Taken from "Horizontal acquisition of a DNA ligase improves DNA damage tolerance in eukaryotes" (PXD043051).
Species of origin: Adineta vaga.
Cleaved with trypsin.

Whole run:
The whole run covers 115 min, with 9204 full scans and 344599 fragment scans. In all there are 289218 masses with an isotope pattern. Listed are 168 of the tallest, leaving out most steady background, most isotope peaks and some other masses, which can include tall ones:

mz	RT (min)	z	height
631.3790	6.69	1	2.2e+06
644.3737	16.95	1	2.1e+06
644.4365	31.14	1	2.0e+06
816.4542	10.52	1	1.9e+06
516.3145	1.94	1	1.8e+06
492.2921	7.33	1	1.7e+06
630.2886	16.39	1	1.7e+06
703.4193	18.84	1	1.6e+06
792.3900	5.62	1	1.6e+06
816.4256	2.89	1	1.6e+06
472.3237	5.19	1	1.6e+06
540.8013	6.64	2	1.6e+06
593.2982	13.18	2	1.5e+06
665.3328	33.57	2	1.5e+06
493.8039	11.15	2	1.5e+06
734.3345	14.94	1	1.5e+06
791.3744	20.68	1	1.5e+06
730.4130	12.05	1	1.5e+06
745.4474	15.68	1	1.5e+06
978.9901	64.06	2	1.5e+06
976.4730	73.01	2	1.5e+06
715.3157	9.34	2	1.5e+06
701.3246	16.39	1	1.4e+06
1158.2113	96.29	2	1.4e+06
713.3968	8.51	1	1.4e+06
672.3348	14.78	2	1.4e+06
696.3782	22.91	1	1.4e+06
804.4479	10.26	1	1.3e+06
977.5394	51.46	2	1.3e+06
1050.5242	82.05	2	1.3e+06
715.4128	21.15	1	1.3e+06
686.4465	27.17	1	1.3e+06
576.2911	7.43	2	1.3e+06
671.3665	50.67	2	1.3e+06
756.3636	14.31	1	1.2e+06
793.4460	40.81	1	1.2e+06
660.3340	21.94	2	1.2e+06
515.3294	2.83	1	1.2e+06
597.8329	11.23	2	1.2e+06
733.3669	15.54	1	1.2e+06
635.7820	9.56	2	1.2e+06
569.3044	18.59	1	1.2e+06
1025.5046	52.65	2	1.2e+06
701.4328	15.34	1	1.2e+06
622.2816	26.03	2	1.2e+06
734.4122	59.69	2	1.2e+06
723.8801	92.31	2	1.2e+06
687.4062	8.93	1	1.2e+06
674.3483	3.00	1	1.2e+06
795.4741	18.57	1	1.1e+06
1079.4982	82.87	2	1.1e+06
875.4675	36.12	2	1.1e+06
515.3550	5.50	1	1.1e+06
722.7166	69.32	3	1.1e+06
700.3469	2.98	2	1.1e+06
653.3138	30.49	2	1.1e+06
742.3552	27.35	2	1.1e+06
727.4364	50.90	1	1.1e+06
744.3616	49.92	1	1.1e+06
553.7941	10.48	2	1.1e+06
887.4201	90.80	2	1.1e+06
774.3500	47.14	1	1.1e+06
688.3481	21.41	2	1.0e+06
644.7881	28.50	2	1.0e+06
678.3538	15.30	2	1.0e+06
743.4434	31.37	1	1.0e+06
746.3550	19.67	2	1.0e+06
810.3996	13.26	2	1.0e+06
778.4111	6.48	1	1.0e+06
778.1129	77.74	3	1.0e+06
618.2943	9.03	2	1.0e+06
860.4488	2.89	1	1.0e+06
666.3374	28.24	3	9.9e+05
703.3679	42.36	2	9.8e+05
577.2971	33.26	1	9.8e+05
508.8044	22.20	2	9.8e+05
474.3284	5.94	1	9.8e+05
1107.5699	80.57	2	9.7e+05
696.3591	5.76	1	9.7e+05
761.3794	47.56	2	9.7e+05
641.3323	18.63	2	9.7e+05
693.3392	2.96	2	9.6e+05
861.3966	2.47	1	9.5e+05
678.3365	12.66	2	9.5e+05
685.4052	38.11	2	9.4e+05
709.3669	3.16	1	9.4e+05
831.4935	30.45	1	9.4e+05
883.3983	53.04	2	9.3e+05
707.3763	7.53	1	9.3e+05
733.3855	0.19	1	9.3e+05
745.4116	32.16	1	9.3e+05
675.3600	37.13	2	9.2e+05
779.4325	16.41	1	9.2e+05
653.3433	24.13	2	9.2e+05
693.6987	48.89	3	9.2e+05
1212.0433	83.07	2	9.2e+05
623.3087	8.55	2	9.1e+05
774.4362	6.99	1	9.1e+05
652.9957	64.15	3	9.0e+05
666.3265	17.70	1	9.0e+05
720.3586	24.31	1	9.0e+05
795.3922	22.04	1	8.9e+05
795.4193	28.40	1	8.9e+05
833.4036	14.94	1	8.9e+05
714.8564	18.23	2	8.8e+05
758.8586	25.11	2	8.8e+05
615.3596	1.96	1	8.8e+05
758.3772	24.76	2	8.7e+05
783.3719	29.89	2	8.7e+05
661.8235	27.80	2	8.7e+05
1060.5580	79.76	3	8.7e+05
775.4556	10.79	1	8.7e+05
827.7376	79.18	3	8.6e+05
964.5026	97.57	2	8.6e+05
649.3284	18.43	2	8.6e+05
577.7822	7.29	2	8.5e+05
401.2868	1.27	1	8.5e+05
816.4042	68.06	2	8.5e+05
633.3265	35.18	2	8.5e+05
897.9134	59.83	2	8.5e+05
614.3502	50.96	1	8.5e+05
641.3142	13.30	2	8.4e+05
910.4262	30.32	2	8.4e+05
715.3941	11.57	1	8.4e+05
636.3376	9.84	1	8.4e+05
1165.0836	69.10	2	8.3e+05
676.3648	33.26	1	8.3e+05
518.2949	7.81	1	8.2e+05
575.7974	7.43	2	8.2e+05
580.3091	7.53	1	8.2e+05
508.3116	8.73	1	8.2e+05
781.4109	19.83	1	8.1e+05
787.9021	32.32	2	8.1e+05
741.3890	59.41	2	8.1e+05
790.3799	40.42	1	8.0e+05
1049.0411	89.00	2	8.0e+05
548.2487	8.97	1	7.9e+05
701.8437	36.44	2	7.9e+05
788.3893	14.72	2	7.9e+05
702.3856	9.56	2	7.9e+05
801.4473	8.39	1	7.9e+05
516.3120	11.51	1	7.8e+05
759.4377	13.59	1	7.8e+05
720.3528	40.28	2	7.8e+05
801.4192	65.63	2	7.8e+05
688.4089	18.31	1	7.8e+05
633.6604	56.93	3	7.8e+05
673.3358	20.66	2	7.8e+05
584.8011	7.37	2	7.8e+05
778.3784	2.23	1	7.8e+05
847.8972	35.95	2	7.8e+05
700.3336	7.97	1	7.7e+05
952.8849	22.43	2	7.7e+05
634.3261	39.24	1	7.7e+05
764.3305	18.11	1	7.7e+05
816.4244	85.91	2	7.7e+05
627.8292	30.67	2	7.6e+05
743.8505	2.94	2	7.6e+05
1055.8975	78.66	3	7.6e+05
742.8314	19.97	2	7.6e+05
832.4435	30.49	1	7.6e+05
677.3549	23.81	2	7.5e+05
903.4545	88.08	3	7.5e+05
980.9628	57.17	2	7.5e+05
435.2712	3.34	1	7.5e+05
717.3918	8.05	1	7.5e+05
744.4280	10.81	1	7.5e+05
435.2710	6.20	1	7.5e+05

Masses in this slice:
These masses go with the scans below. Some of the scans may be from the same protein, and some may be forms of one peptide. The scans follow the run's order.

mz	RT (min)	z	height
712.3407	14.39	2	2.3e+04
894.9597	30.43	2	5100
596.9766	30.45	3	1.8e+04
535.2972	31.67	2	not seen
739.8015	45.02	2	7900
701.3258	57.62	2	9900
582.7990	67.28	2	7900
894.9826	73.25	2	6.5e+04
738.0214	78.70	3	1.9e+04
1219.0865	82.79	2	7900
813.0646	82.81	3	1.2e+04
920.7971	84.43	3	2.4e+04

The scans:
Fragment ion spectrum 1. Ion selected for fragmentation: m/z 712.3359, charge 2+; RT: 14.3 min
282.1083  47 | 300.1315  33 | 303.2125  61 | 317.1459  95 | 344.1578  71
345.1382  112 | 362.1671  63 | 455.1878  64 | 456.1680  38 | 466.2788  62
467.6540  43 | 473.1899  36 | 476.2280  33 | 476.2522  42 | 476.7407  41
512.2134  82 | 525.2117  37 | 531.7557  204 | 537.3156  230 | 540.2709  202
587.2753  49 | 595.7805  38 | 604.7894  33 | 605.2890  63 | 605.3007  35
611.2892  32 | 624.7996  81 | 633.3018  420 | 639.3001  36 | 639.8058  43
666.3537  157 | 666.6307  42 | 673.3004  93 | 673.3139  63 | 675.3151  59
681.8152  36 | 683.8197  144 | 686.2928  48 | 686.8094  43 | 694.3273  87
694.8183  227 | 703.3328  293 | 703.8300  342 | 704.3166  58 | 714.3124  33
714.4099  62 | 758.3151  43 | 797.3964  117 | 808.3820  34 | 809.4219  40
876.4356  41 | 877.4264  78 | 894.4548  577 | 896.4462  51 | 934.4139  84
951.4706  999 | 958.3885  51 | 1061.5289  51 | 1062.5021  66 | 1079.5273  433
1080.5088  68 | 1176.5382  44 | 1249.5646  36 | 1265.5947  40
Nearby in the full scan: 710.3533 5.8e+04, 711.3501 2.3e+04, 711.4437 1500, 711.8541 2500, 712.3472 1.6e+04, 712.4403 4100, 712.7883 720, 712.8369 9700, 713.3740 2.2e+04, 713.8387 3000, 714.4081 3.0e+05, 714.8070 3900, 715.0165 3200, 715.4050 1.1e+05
Plausible peptides: {"GTGEQGPMEAYKR": "near certain, 99%"}
Protein: Acid ceramidase-like protein (EDS130_LOCUS6465, A0A814JM07, Adineta ricciae)
Fragment ions:
- y2+, 303.2125
- a4+, 317.1459
- b4+, 345.1382
- b5-H2O+, 455.1878
- b5-NH3+, 456.1680
- y3+, 466.2788
- b5+, 473.1899
- b6-H2O+, 512.2134
- y9-NH3++, 531.7557
- y4+, 537.3156
- y9++, 540.2709
- y10-H2O++, 595.7805
- y10++, 604.7894
- y11-NH3++, 624.7996
- y11++, 633.3018
- y5+, 666.3537
- y12-NH3++, 675.3151
- y12++, 683.8197
- precursor-H2O++, 703.3328
- precursor-NH3++, 703.8300
- b8+, 758.3151
- y6+, 797.3964
- y7-H2O+, 876.4356
- y7-NH3+, 877.4264
- y7+, 894.4548
- y8+, 951.4706
- b10+, 958.3885
- y9-H2O+, 1061.5289
- y9-NH3+, 1062.5021
- y9+, 1079.5273
- b12+, 1249.5646
- y11+, 1265.5947

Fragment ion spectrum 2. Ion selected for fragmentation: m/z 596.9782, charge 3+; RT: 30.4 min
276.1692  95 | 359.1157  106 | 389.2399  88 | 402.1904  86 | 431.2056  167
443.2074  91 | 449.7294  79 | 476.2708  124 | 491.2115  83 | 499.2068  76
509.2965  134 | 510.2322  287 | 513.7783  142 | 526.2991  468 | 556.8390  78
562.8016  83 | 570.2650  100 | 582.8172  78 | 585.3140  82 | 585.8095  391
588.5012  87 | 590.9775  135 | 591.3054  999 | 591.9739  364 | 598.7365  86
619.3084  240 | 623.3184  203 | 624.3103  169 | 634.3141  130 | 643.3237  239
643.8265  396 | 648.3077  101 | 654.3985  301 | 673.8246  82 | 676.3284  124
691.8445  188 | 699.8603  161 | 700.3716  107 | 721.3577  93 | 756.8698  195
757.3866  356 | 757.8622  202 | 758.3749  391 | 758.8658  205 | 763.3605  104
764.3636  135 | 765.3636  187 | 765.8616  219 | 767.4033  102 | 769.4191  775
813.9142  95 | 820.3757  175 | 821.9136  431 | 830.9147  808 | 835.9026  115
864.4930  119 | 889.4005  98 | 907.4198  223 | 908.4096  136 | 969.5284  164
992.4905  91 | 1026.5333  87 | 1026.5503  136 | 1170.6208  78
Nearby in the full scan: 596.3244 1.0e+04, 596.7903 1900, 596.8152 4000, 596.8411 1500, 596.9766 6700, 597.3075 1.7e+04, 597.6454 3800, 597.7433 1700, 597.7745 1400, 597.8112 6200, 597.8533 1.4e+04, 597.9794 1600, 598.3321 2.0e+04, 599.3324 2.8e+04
Plausible peptides: {"KFDLDGSGSIDKHELK": "near certain, 99%"}
Protein: EF-hand domain-containing protein (BJG266_LOCUS47771, A0A816G1M3, Adineta steineri)
Fragment ions:
- b2+, 276.1692
- y3+, 389.2399
- y8-H2O++, 476.2708
- internal FDLD, 491.2115
- internal DKHE, 510.2322
- y9++, 513.7783
- y4+, 526.2991
- y11++, 585.8095
- precursor-H2O+++, 590.9775
- precursor-NH3+++, 591.3054
- b5+, 619.3084
- b12-H2O++, 623.3184
- y12-H2O++, 634.3141
- y12++, 643.3237
- y5+, 654.3985
- b6+, 676.3284
- b13-H2O++, 691.8445
- y13++, 699.8603
- y14++, 757.3866
- b7+, 763.3605
- b14++, 765.3636
- b14++ isotope, 765.8616
- y6+, 769.4191
- b8+, 820.3757
- b15++, 821.9136
- y15++, 830.9147
- y7-H2O+, 864.4930
- b9-H2O+, 889.4005
- b9+, 907.4198
- y8+, 969.5284
- y9+, 1026.5503
- y11+, 1170.6208

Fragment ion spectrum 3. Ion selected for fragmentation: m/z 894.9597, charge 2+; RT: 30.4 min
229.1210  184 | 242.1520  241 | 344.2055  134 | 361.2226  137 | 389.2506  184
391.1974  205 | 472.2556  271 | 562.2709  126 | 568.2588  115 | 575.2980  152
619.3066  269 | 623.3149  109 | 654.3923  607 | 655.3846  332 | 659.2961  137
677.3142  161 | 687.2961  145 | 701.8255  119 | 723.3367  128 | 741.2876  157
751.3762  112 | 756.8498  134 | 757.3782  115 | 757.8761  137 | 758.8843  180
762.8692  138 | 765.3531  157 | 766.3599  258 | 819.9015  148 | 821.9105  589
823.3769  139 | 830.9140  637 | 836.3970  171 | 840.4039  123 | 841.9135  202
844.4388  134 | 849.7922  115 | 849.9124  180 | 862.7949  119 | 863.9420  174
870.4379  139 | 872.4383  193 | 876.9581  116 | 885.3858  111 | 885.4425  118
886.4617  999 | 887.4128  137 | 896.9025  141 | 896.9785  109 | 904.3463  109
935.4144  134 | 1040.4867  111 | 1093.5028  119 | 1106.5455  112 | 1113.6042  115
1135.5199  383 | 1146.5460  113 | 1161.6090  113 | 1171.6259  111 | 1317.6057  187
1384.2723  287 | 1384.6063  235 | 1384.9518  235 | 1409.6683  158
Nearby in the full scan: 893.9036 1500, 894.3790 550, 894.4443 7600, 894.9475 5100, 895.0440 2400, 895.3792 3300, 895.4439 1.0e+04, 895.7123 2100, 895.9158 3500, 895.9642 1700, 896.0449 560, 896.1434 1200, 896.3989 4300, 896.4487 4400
Same neutral mass as scan 2, at another charge and at about the same time. The peaks in common include that scan's b5+, b14++, b15++, y5+, y14++ and y15++.
Plausible peptides: {"KFDLDGSGSIDKHELK": "near certain, 98%"}
Protein: EF-hand domain-containing protein (BJG266_LOCUS47771, A0A816G1M3, Adineta steineri)
Fragment ions:
- b3+, 391.1974
- b11++, 568.2588
- b5+, 619.3066
- b12-H2O++, 623.3149
- y5+, 654.3923
- b6-NH3+, 659.2961
- b14-NH3++, 756.8498
- y14++, 757.3782
- y14++ isotope, 757.8761
- b14++, 765.3531
- b15++, 821.9105
- y15++, 830.9140
- precursor-NH3++, 886.4617
- y10+, 1113.6042
- b11+, 1135.5199

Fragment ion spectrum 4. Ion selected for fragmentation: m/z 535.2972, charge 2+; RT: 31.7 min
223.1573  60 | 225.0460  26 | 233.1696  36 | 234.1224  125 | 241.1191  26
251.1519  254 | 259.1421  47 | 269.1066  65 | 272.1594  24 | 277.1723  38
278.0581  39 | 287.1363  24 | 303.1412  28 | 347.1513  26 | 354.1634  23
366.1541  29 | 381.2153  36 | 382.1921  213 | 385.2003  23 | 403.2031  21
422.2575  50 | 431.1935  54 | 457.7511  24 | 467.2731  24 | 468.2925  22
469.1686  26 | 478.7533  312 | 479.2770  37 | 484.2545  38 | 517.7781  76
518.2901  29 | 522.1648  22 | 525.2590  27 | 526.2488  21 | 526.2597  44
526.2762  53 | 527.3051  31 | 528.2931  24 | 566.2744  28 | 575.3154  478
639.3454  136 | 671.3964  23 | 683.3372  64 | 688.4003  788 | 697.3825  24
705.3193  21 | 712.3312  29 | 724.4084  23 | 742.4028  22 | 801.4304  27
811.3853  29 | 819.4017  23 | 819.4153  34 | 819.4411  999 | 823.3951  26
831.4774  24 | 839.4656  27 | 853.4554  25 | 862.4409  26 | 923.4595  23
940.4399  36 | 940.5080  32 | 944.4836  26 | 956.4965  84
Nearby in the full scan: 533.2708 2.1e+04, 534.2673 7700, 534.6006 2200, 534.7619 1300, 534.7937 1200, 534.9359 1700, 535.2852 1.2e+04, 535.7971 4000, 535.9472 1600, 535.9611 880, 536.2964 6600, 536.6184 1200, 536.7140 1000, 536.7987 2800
Plausible peptides: {"LHMLGEITR": "near certain, 99%"}
Protein: Acid ceramidase-like protein (EDS130_LOCUS6465, A0A814JM07, Adineta ricciae)
Fragment ions:
- a2+, 223.1573
- b2+, 251.1519
- y2-NH3+, 259.1421
- internal HM, 269.1066
- b3+, 382.1921
- internal MLGE, 431.1935
- y8++, 478.7533
- y4+, 518.2901
- y5+, 575.3154
- y6+, 688.4003
- y7-H2O+, 801.4304
- y7+, 819.4411
- y8+, 956.4965

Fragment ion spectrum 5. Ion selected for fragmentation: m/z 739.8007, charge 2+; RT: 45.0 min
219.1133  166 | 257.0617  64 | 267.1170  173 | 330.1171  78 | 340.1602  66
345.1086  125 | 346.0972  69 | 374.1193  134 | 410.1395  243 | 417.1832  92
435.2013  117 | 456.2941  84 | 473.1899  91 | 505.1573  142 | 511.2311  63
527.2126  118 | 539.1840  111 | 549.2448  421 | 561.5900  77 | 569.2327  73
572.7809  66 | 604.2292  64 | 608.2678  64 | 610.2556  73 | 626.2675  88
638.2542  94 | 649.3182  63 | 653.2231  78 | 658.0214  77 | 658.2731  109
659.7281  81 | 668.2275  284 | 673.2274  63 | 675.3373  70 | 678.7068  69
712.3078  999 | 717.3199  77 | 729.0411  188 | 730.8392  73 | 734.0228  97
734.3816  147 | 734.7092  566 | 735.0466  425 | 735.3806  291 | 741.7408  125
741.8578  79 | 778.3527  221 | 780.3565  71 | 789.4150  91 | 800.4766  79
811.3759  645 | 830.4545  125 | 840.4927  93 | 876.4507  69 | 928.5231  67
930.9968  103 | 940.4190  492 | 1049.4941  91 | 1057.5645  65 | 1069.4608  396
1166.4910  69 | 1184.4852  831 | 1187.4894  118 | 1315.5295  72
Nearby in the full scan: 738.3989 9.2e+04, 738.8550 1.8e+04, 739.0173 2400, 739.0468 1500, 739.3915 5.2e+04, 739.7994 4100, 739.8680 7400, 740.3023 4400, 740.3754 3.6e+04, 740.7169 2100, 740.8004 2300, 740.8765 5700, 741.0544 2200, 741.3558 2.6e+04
Plausible peptides: {"YMDEEVYNEMR": "near certain, 99%"}
Protein: Acid ceramidase-like protein (EDS130_LOCUS6465, A0A814JM07, Adineta ricciae)
Fragment ions:
- a2+, 267.1170
- internal DEE, 374.1193
- b3+, 410.1395
- y3+, 435.2013
- internal DEEV, 473.1899
- internal MDEE, 505.1573
- b4+, 539.1840
- y4+, 549.2448
- y10++, 658.2731
- b5+, 668.2275
- y5+, 712.3078
- y6+, 811.3759
- y7+, 940.4190
- y8+, 1069.4608
- y9+, 1184.4852
- y10+, 1315.5295

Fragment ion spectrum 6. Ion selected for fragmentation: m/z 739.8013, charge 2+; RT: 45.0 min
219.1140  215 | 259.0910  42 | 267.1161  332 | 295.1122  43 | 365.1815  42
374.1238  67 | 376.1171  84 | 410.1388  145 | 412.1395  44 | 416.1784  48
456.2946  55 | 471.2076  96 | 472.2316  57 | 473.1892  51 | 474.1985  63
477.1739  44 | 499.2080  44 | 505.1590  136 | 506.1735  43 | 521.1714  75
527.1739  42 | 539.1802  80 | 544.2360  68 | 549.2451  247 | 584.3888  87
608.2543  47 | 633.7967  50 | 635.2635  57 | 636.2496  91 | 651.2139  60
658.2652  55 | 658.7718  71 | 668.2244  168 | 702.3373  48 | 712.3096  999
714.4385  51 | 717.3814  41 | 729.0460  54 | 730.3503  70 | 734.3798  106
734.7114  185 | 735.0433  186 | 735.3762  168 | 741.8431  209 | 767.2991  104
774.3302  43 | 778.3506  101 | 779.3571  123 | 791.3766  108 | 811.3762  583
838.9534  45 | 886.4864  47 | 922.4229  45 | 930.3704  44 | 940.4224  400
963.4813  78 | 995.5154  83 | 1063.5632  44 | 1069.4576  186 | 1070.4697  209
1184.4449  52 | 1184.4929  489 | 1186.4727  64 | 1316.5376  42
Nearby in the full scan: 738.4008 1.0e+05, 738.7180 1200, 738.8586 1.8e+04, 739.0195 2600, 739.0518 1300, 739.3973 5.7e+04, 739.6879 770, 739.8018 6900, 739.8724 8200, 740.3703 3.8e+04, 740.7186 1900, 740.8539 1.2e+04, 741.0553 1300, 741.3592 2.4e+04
Same precursor as scan 5 and at about the same time. The peaks in common include that scan's b5+, y4+, y5+, y6+, y7+, y8+, y9+ and y10++.
Plausible peptides: {"YMDEEVYNEMR": "near certain, 99%"}
Protein: Acid ceramidase-like protein (EDS130_LOCUS6465, A0A814JM07, Adineta ricciae)
Fragment ions:
- internal EE, 259.0910
- a2+, 267.1161
- b2+, 295.1122
- internal MDE, 376.1171
- b3+, 410.1388
- internal DEEV, 473.1892
- internal MDEE, 505.1590
- b4-H2O+, 521.1714
- b4+, 539.1802
- y4+, 549.2451
- y10++, 658.2652
- y10++ isotope, 658.7718
- b5+, 668.2244
- y5+, 712.3096
- b6+, 767.2991
- y6+, 811.3762
- y7+, 940.4224
- y8+, 1069.4576
- y8+ isotope, 1070.4697
- y9+, 1184.4929

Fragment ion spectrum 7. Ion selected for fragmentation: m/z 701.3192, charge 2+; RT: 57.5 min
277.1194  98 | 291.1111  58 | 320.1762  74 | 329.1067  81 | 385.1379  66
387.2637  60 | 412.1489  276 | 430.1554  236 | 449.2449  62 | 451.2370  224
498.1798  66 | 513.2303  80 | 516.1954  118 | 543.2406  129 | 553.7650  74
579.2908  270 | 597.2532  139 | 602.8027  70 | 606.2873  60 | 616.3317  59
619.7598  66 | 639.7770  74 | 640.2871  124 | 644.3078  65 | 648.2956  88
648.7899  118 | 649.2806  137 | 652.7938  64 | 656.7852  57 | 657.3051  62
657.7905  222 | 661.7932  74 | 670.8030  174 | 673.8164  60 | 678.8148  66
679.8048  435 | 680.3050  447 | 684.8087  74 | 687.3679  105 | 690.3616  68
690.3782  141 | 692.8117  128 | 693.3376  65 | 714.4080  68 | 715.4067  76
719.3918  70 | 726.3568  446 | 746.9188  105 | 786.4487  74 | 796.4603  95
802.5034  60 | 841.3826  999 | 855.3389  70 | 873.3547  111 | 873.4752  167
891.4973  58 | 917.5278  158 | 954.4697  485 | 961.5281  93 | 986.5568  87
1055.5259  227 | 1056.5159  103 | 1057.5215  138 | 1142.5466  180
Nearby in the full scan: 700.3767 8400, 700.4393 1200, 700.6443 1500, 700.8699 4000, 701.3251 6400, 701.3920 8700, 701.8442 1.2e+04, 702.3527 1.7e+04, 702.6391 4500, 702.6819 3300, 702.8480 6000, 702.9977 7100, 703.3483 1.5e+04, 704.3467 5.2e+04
Plausible peptides: {"DGSSTIDFQEFR": "near certain, 99%"}
Protein: EF-hand domain-containing protein (BJG266_LOCUS47771, A0A816G1M3, Adineta steineri)
Fragment ions:
- b4-H2O+, 329.1067
- b5-H2O+, 430.1554
- y3+, 451.2370
- b6-H2O+, 543.2406
- y4+, 579.2908
- y10-H2O++, 606.2873
- precursor-NH3++, 692.8117
- y5+, 726.3568
- y6+, 841.3826
- y7+, 954.4697
- y8+, 1055.5259
- y9+, 1142.5466

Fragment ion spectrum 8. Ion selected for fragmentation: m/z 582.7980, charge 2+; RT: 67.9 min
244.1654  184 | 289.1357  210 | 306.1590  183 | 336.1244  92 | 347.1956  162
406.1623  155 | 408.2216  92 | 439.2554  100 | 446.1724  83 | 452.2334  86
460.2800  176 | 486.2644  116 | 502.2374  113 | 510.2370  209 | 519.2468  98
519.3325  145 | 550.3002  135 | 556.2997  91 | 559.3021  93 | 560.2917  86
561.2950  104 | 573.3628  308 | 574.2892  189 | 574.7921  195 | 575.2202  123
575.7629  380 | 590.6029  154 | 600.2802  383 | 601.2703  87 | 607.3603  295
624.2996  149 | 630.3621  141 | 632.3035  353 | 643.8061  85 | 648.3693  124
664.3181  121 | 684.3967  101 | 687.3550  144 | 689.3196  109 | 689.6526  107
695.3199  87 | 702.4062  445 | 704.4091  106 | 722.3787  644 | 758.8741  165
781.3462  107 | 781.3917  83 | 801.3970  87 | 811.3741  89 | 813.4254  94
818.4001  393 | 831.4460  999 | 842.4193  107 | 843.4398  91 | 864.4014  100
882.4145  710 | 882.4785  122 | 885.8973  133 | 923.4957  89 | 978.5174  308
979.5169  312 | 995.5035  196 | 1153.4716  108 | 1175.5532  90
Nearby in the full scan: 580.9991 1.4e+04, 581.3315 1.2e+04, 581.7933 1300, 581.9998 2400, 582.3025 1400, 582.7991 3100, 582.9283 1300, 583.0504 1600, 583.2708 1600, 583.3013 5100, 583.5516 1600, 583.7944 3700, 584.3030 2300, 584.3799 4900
Plausible peptides: {"WFEELIAEK": "near certain, 98%"}
Protein: Acid ceramidase-like protein (EDS130_LOCUS6465, A0A814JM07, Adineta ricciae)
Fragment ions:
- a2+, 306.1590
- y3+, 347.1956
- internal FEE, 406.1623
- y4+, 460.2800
- internal FEEL, 519.2468
- y5+, 573.3628
- precursor-NH3++, 574.2892
- precursor-NH3++ isotope, 574.7921
- y6-H2O+, 684.3967
- y6+, 702.4062
- y7-H2O+, 813.4254
- b6+, 818.4001
- y7+, 831.4460
- y8+, 978.5174
- y8+ isotope, 979.5169
Likely also present: HFTVDPNAHMLIASFEFKPK/4 at m/z 583.05, with y2+ 244.1654, y4+ 519.3325, b5+ 600.2802, y5+ 648.3693, b7+ 811.3741, b8+ 882.4145, y7+ 882.4785

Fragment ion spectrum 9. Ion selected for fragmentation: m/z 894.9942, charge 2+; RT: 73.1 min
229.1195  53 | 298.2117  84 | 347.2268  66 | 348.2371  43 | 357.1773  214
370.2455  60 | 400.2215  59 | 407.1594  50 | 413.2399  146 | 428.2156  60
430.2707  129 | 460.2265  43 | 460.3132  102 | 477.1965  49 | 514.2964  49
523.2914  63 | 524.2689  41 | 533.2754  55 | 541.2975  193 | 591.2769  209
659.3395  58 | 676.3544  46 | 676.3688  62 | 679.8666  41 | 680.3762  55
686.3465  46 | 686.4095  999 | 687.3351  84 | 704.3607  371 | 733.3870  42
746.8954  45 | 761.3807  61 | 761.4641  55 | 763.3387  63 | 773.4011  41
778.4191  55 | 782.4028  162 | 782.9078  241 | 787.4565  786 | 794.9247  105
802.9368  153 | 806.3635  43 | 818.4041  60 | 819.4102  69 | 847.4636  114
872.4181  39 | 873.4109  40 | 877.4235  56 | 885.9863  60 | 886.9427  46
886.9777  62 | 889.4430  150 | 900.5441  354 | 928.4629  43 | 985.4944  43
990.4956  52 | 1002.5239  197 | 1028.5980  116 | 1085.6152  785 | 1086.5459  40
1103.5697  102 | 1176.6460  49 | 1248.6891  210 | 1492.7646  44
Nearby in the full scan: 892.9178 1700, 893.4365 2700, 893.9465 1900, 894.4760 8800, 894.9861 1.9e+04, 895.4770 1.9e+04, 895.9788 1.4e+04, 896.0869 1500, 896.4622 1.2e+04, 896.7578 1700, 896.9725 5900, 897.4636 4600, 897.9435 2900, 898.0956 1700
Plausible peptides: no peptide assigned

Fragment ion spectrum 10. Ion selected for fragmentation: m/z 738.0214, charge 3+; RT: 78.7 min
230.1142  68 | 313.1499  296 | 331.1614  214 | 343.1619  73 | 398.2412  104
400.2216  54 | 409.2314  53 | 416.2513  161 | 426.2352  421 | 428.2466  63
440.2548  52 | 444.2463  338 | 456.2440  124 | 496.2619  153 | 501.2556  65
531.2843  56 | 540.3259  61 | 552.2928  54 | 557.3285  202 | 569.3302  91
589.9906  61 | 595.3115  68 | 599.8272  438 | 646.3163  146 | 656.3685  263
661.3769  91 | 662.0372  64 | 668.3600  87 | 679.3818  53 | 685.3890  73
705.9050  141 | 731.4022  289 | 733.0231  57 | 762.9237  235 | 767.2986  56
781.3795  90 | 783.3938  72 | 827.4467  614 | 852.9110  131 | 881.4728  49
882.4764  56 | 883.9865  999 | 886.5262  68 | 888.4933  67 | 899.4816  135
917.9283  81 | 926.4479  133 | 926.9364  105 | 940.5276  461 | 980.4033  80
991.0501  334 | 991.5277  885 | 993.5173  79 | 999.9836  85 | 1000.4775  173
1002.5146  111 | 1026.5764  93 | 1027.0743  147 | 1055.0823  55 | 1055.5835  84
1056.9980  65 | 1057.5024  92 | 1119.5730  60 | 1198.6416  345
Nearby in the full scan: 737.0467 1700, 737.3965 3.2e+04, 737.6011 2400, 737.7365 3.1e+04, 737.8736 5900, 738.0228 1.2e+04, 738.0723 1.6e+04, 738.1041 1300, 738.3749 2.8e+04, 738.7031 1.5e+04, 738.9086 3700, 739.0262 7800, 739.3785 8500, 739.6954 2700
Plausible peptides: {"VNFFDDQNLQPLADWHPR": "near certain, 99%"}
Protein: Acid ceramidase-like protein (EDS130_LOCUS6465, A0A814JM07, Adineta ricciae)
Fragment ions:
- y3+, 409.2314
- y8++, 496.2619
- y4+, 595.3115
- y6+, 781.3795
- y14++, 852.9110
- y15-NH3++, 917.9283
- y15++, 926.4479
- b8+, 980.4033
- y8+, 991.5277
- y16++, 999.9836
- y16++ isotope, 1000.4775
- y17++, 1056.9980
- y17++ isotope, 1057.5024
- y9+, 1119.5730

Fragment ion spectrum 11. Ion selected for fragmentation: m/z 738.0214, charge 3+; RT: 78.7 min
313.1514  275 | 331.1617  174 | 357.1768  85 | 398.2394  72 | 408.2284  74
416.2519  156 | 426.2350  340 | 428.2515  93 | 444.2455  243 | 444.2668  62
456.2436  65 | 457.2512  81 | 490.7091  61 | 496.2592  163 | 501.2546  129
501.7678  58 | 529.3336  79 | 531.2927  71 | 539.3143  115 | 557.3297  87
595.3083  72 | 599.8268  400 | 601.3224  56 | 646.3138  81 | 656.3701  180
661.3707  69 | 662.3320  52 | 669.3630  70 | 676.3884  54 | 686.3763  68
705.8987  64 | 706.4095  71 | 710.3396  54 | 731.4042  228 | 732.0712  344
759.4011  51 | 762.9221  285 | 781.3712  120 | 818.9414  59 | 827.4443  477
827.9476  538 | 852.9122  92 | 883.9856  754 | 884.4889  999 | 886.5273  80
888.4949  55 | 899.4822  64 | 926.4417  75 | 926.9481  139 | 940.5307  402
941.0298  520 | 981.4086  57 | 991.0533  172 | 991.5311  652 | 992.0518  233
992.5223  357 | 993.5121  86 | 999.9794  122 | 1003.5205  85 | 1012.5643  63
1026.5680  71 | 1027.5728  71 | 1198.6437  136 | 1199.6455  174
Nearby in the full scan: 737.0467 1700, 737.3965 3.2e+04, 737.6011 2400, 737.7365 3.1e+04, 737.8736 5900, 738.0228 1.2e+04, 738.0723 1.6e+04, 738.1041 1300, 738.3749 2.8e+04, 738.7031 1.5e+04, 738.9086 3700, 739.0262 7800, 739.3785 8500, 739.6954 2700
The same precursor as scan 10 and at about the same time. Recurring here: scan 10's y4+, y6+, y8++, y14++, y15++ and y16++.
Plausible peptides: {"VNFFDDQNLQPLADWHPR": "very likely, 90%"}
Protein: Acid ceramidase-like protein (EDS130_LOCUS6465, A0A814JM07, Adineta ricciae)
Fragment ions:
- y8++, 496.2592
- y4+, 595.3083
- y5+, 710.3396
- y6+, 781.3712
- y14++, 852.9122
- y15++, 926.4417
- y15++ isotope, 926.9481
- y16++, 999.9794

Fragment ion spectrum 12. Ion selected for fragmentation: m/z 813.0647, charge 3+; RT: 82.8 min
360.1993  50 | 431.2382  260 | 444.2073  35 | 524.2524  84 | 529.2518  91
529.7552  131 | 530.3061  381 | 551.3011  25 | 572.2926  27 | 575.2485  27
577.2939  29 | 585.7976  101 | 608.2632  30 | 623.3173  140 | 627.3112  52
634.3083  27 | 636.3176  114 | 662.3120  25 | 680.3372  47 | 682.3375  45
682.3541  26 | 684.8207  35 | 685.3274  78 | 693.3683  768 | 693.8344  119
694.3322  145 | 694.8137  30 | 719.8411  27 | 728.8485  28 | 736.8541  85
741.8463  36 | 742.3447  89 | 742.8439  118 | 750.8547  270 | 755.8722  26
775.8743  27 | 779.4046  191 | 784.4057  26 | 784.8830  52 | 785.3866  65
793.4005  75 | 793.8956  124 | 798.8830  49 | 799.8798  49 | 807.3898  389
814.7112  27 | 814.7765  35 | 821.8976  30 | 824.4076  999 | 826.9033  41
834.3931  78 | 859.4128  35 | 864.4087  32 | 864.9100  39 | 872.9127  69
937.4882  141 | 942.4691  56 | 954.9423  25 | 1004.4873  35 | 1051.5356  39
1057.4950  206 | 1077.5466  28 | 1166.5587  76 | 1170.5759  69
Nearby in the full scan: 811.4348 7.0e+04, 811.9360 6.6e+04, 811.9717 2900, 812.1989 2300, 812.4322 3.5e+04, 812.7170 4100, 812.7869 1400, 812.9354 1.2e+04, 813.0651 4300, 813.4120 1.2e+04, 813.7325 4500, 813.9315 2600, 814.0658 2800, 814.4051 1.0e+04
Plausible peptides: {"TGDLHVGVYDLTDNIMYVANAR": "near certain, 99%"}
Protein: Acid ceramidase-like protein (EDS130_LOCUS6465, A0A814JM07, Adineta ricciae)
Fragment ions:
- y3+, 360.1993
- y4+, 431.2382
- internal LTDN, 444.2073
- b5+, 524.2524
- b10++, 529.2518
- y5+, 530.3061
- b11++, 585.7976
- b6+, 623.3173
- b12-H2O++, 627.3112
- y11++, 634.3083
- b12++, 636.3176
- b7+, 680.3372
- y12-NH3++, 682.3375
- b13-H2O++, 684.8207
- y6+, 693.3683
- b13++, 693.8344
- b13++ isotope, 694.3322
- b14-H2O++, 741.8463
- b14-NH3++, 742.3447
- b14-NH3++ isotope, 742.8439
- b14++, 750.8547
- b8+, 779.4046
- b15-NH3++, 798.8830
- b15++, 807.3898
- y7+, 824.4076
- b16-NH3++, 864.4087
- b16-NH3++ isotope, 864.9100
- b16++, 872.9127
- y8+, 937.4882
- b9+, 942.4691
- y9+, 1051.5356
- b10+, 1057.4950
- y10+, 1166.5587
- b11+, 1170.5759

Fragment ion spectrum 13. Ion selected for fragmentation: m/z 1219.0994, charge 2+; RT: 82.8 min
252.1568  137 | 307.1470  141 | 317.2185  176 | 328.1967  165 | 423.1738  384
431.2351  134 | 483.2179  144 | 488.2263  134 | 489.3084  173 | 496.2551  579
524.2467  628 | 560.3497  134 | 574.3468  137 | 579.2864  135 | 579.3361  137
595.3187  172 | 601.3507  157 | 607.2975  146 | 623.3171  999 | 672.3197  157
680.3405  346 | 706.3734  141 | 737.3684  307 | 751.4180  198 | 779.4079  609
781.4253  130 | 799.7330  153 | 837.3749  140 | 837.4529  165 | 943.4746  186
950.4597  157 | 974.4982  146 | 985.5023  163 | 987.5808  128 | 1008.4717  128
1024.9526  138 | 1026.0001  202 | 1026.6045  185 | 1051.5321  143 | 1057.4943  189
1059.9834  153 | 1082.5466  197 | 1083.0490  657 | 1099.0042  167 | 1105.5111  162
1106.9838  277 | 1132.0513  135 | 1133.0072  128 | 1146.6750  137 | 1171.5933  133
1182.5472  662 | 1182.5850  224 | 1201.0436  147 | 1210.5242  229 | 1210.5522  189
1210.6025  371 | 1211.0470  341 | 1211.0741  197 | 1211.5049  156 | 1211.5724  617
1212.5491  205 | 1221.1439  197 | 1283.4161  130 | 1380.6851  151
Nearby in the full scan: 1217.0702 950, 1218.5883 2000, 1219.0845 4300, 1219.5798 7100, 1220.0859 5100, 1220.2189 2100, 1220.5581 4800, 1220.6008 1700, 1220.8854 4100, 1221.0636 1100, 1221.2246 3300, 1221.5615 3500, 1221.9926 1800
The same neutral mass as scan 12, in a different charge state and at about the same time. The peaks in common include scan 12's b5+, b6+, b7+, b8+, b10+, y4+ and y9+.
Plausible peptides: {"TGDLHVGVYDLTDNIMYVANAR": "very likely, 90%"}
Protein: Acid ceramidase-like protein (EDS130_LOCUS6465, A0A814JM07, Adineta ricciae)
Fragment ions:
- y4+, 431.2351
- a5+, 496.2551
- b5+, 524.2467
- a6+, 595.3187
- b6+, 623.3171
- b7+, 680.3405
- b8+, 779.4079
- y18++, 1026.0001
- y9+, 1051.5321
- b10+, 1057.4943
- y19++, 1082.5466
- b21++, 1132.0513
- precursor-NH3++, 1210.6025
- y12+, 1380.6851

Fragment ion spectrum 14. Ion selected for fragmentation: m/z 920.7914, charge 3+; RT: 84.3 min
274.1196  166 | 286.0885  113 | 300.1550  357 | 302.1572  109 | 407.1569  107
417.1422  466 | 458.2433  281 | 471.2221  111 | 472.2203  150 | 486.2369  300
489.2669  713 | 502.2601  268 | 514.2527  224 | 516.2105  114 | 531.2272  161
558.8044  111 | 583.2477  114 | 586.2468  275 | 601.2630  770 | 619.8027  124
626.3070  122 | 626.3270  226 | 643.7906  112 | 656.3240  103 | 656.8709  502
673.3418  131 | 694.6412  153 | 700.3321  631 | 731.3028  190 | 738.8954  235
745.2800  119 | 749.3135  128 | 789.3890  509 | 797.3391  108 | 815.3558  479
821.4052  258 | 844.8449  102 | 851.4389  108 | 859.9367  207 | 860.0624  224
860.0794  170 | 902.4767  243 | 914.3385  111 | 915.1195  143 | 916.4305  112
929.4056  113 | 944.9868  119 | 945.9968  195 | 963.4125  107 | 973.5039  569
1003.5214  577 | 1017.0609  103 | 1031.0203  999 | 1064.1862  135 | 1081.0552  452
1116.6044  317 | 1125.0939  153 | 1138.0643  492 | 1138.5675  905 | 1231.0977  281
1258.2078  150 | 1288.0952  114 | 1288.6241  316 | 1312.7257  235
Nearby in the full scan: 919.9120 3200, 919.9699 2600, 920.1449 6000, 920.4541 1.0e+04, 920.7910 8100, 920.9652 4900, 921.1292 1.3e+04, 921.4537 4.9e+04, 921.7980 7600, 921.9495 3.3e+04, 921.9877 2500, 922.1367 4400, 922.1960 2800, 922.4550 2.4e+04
Plausible peptides: {"ALDWDVDGGLQDYPVITIYHPGTSK": "near certain, 99%"}
Protein: Acid ceramidase-like protein (EDS130_LOCUS6465, A0A814JM07, Adineta ricciae)
Fragment ions:
- b3+, 300.1550
- internal QDY, 407.1569
- internal DWD, 417.1422
- a4+, 458.2433
- b4+, 486.2369
- y5+, 489.2669
- y9++, 502.2601
- internal DWDV, 516.2105
- y10++, 558.8044
- b5-H2O+, 583.2477
- b5+, 601.2630
- y6+, 626.3270
- y12++, 656.8709
- b6+, 700.3321
- y7+, 789.3890
- b7-H2O+, 797.3391
- b7+, 815.3558
- y15-NH3++, 851.4389
- y15++, 859.9367
- y8+, 902.4767
- precursor-NH3+++, 915.1195
- b9+, 929.4056
- y17++, 944.9868
- y18++, 973.5039
- y9+, 1003.5214
- y19++, 1031.0203
- y10+, 1116.6044
- y21++, 1138.0643
- y21++ isotope, 1138.5675
- y22++, 1231.0977
- y23++, 1288.6241
- y12+, 1312.7257

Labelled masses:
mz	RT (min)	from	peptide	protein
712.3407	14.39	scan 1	GTGEQGPMEAYKR	Acid ceramidase-like protein (A0A814JM07)
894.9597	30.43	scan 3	KFDLDGSGSIDKHELK	EF-hand domain-containing protein (A0A816G1M3)
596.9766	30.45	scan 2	KFDLDGSGSIDKHELK	EF-hand domain-containing protein (A0A816G1M3)
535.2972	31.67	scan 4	LHMLGEITR	Acid ceramidase-like protein (A0A814JM07)
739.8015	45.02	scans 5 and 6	YMDEEVYNEMR	Acid ceramidase-like protein (A0A814JM07)
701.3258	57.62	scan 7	DGSSTIDFQEFR	EF-hand domain-containing protein (A0A816G1M3)
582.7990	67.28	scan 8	WFEELIAEK	Acid ceramidase-like protein (A0A814JM07)
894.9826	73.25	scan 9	not assigned	-
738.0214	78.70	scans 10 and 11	VNFFDDQNLQPLADWHPR	Acid ceramidase-like protein (A0A814JM07)
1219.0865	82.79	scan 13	TGDLHVGVYDLTDNIMYVANAR	Acid ceramidase-like protein (A0A814JM07)
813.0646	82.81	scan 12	TGDLHVGVYDLTDNIMYVANAR	Acid ceramidase-like protein (A0A814JM07)
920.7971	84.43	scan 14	ALDWDVDGGLQDYPVITIYHPGTSK	Acid ceramidase-like protein (A0A814JM07)

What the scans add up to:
- Scans 1, 4, 5, 6, 8, 10, 11, 12, 13 and 14: 7 peptides of Acid ceramidase-like protein (EDS130_LOCUS6465, A0A814JM07, Adineta ricciae). These scans cover residues 128-136, 152-162, 178-186, 209-233, 334-351 and 397-431 of its 446 residues.
- Scans 2, 3 and 7: 2 peptides of EF-hand domain-containing protein (BJG266_LOCUS47771, A0A816G1M3, Adineta steineri). These scans cover residues 58-69 and 84-99 of its 175 residues.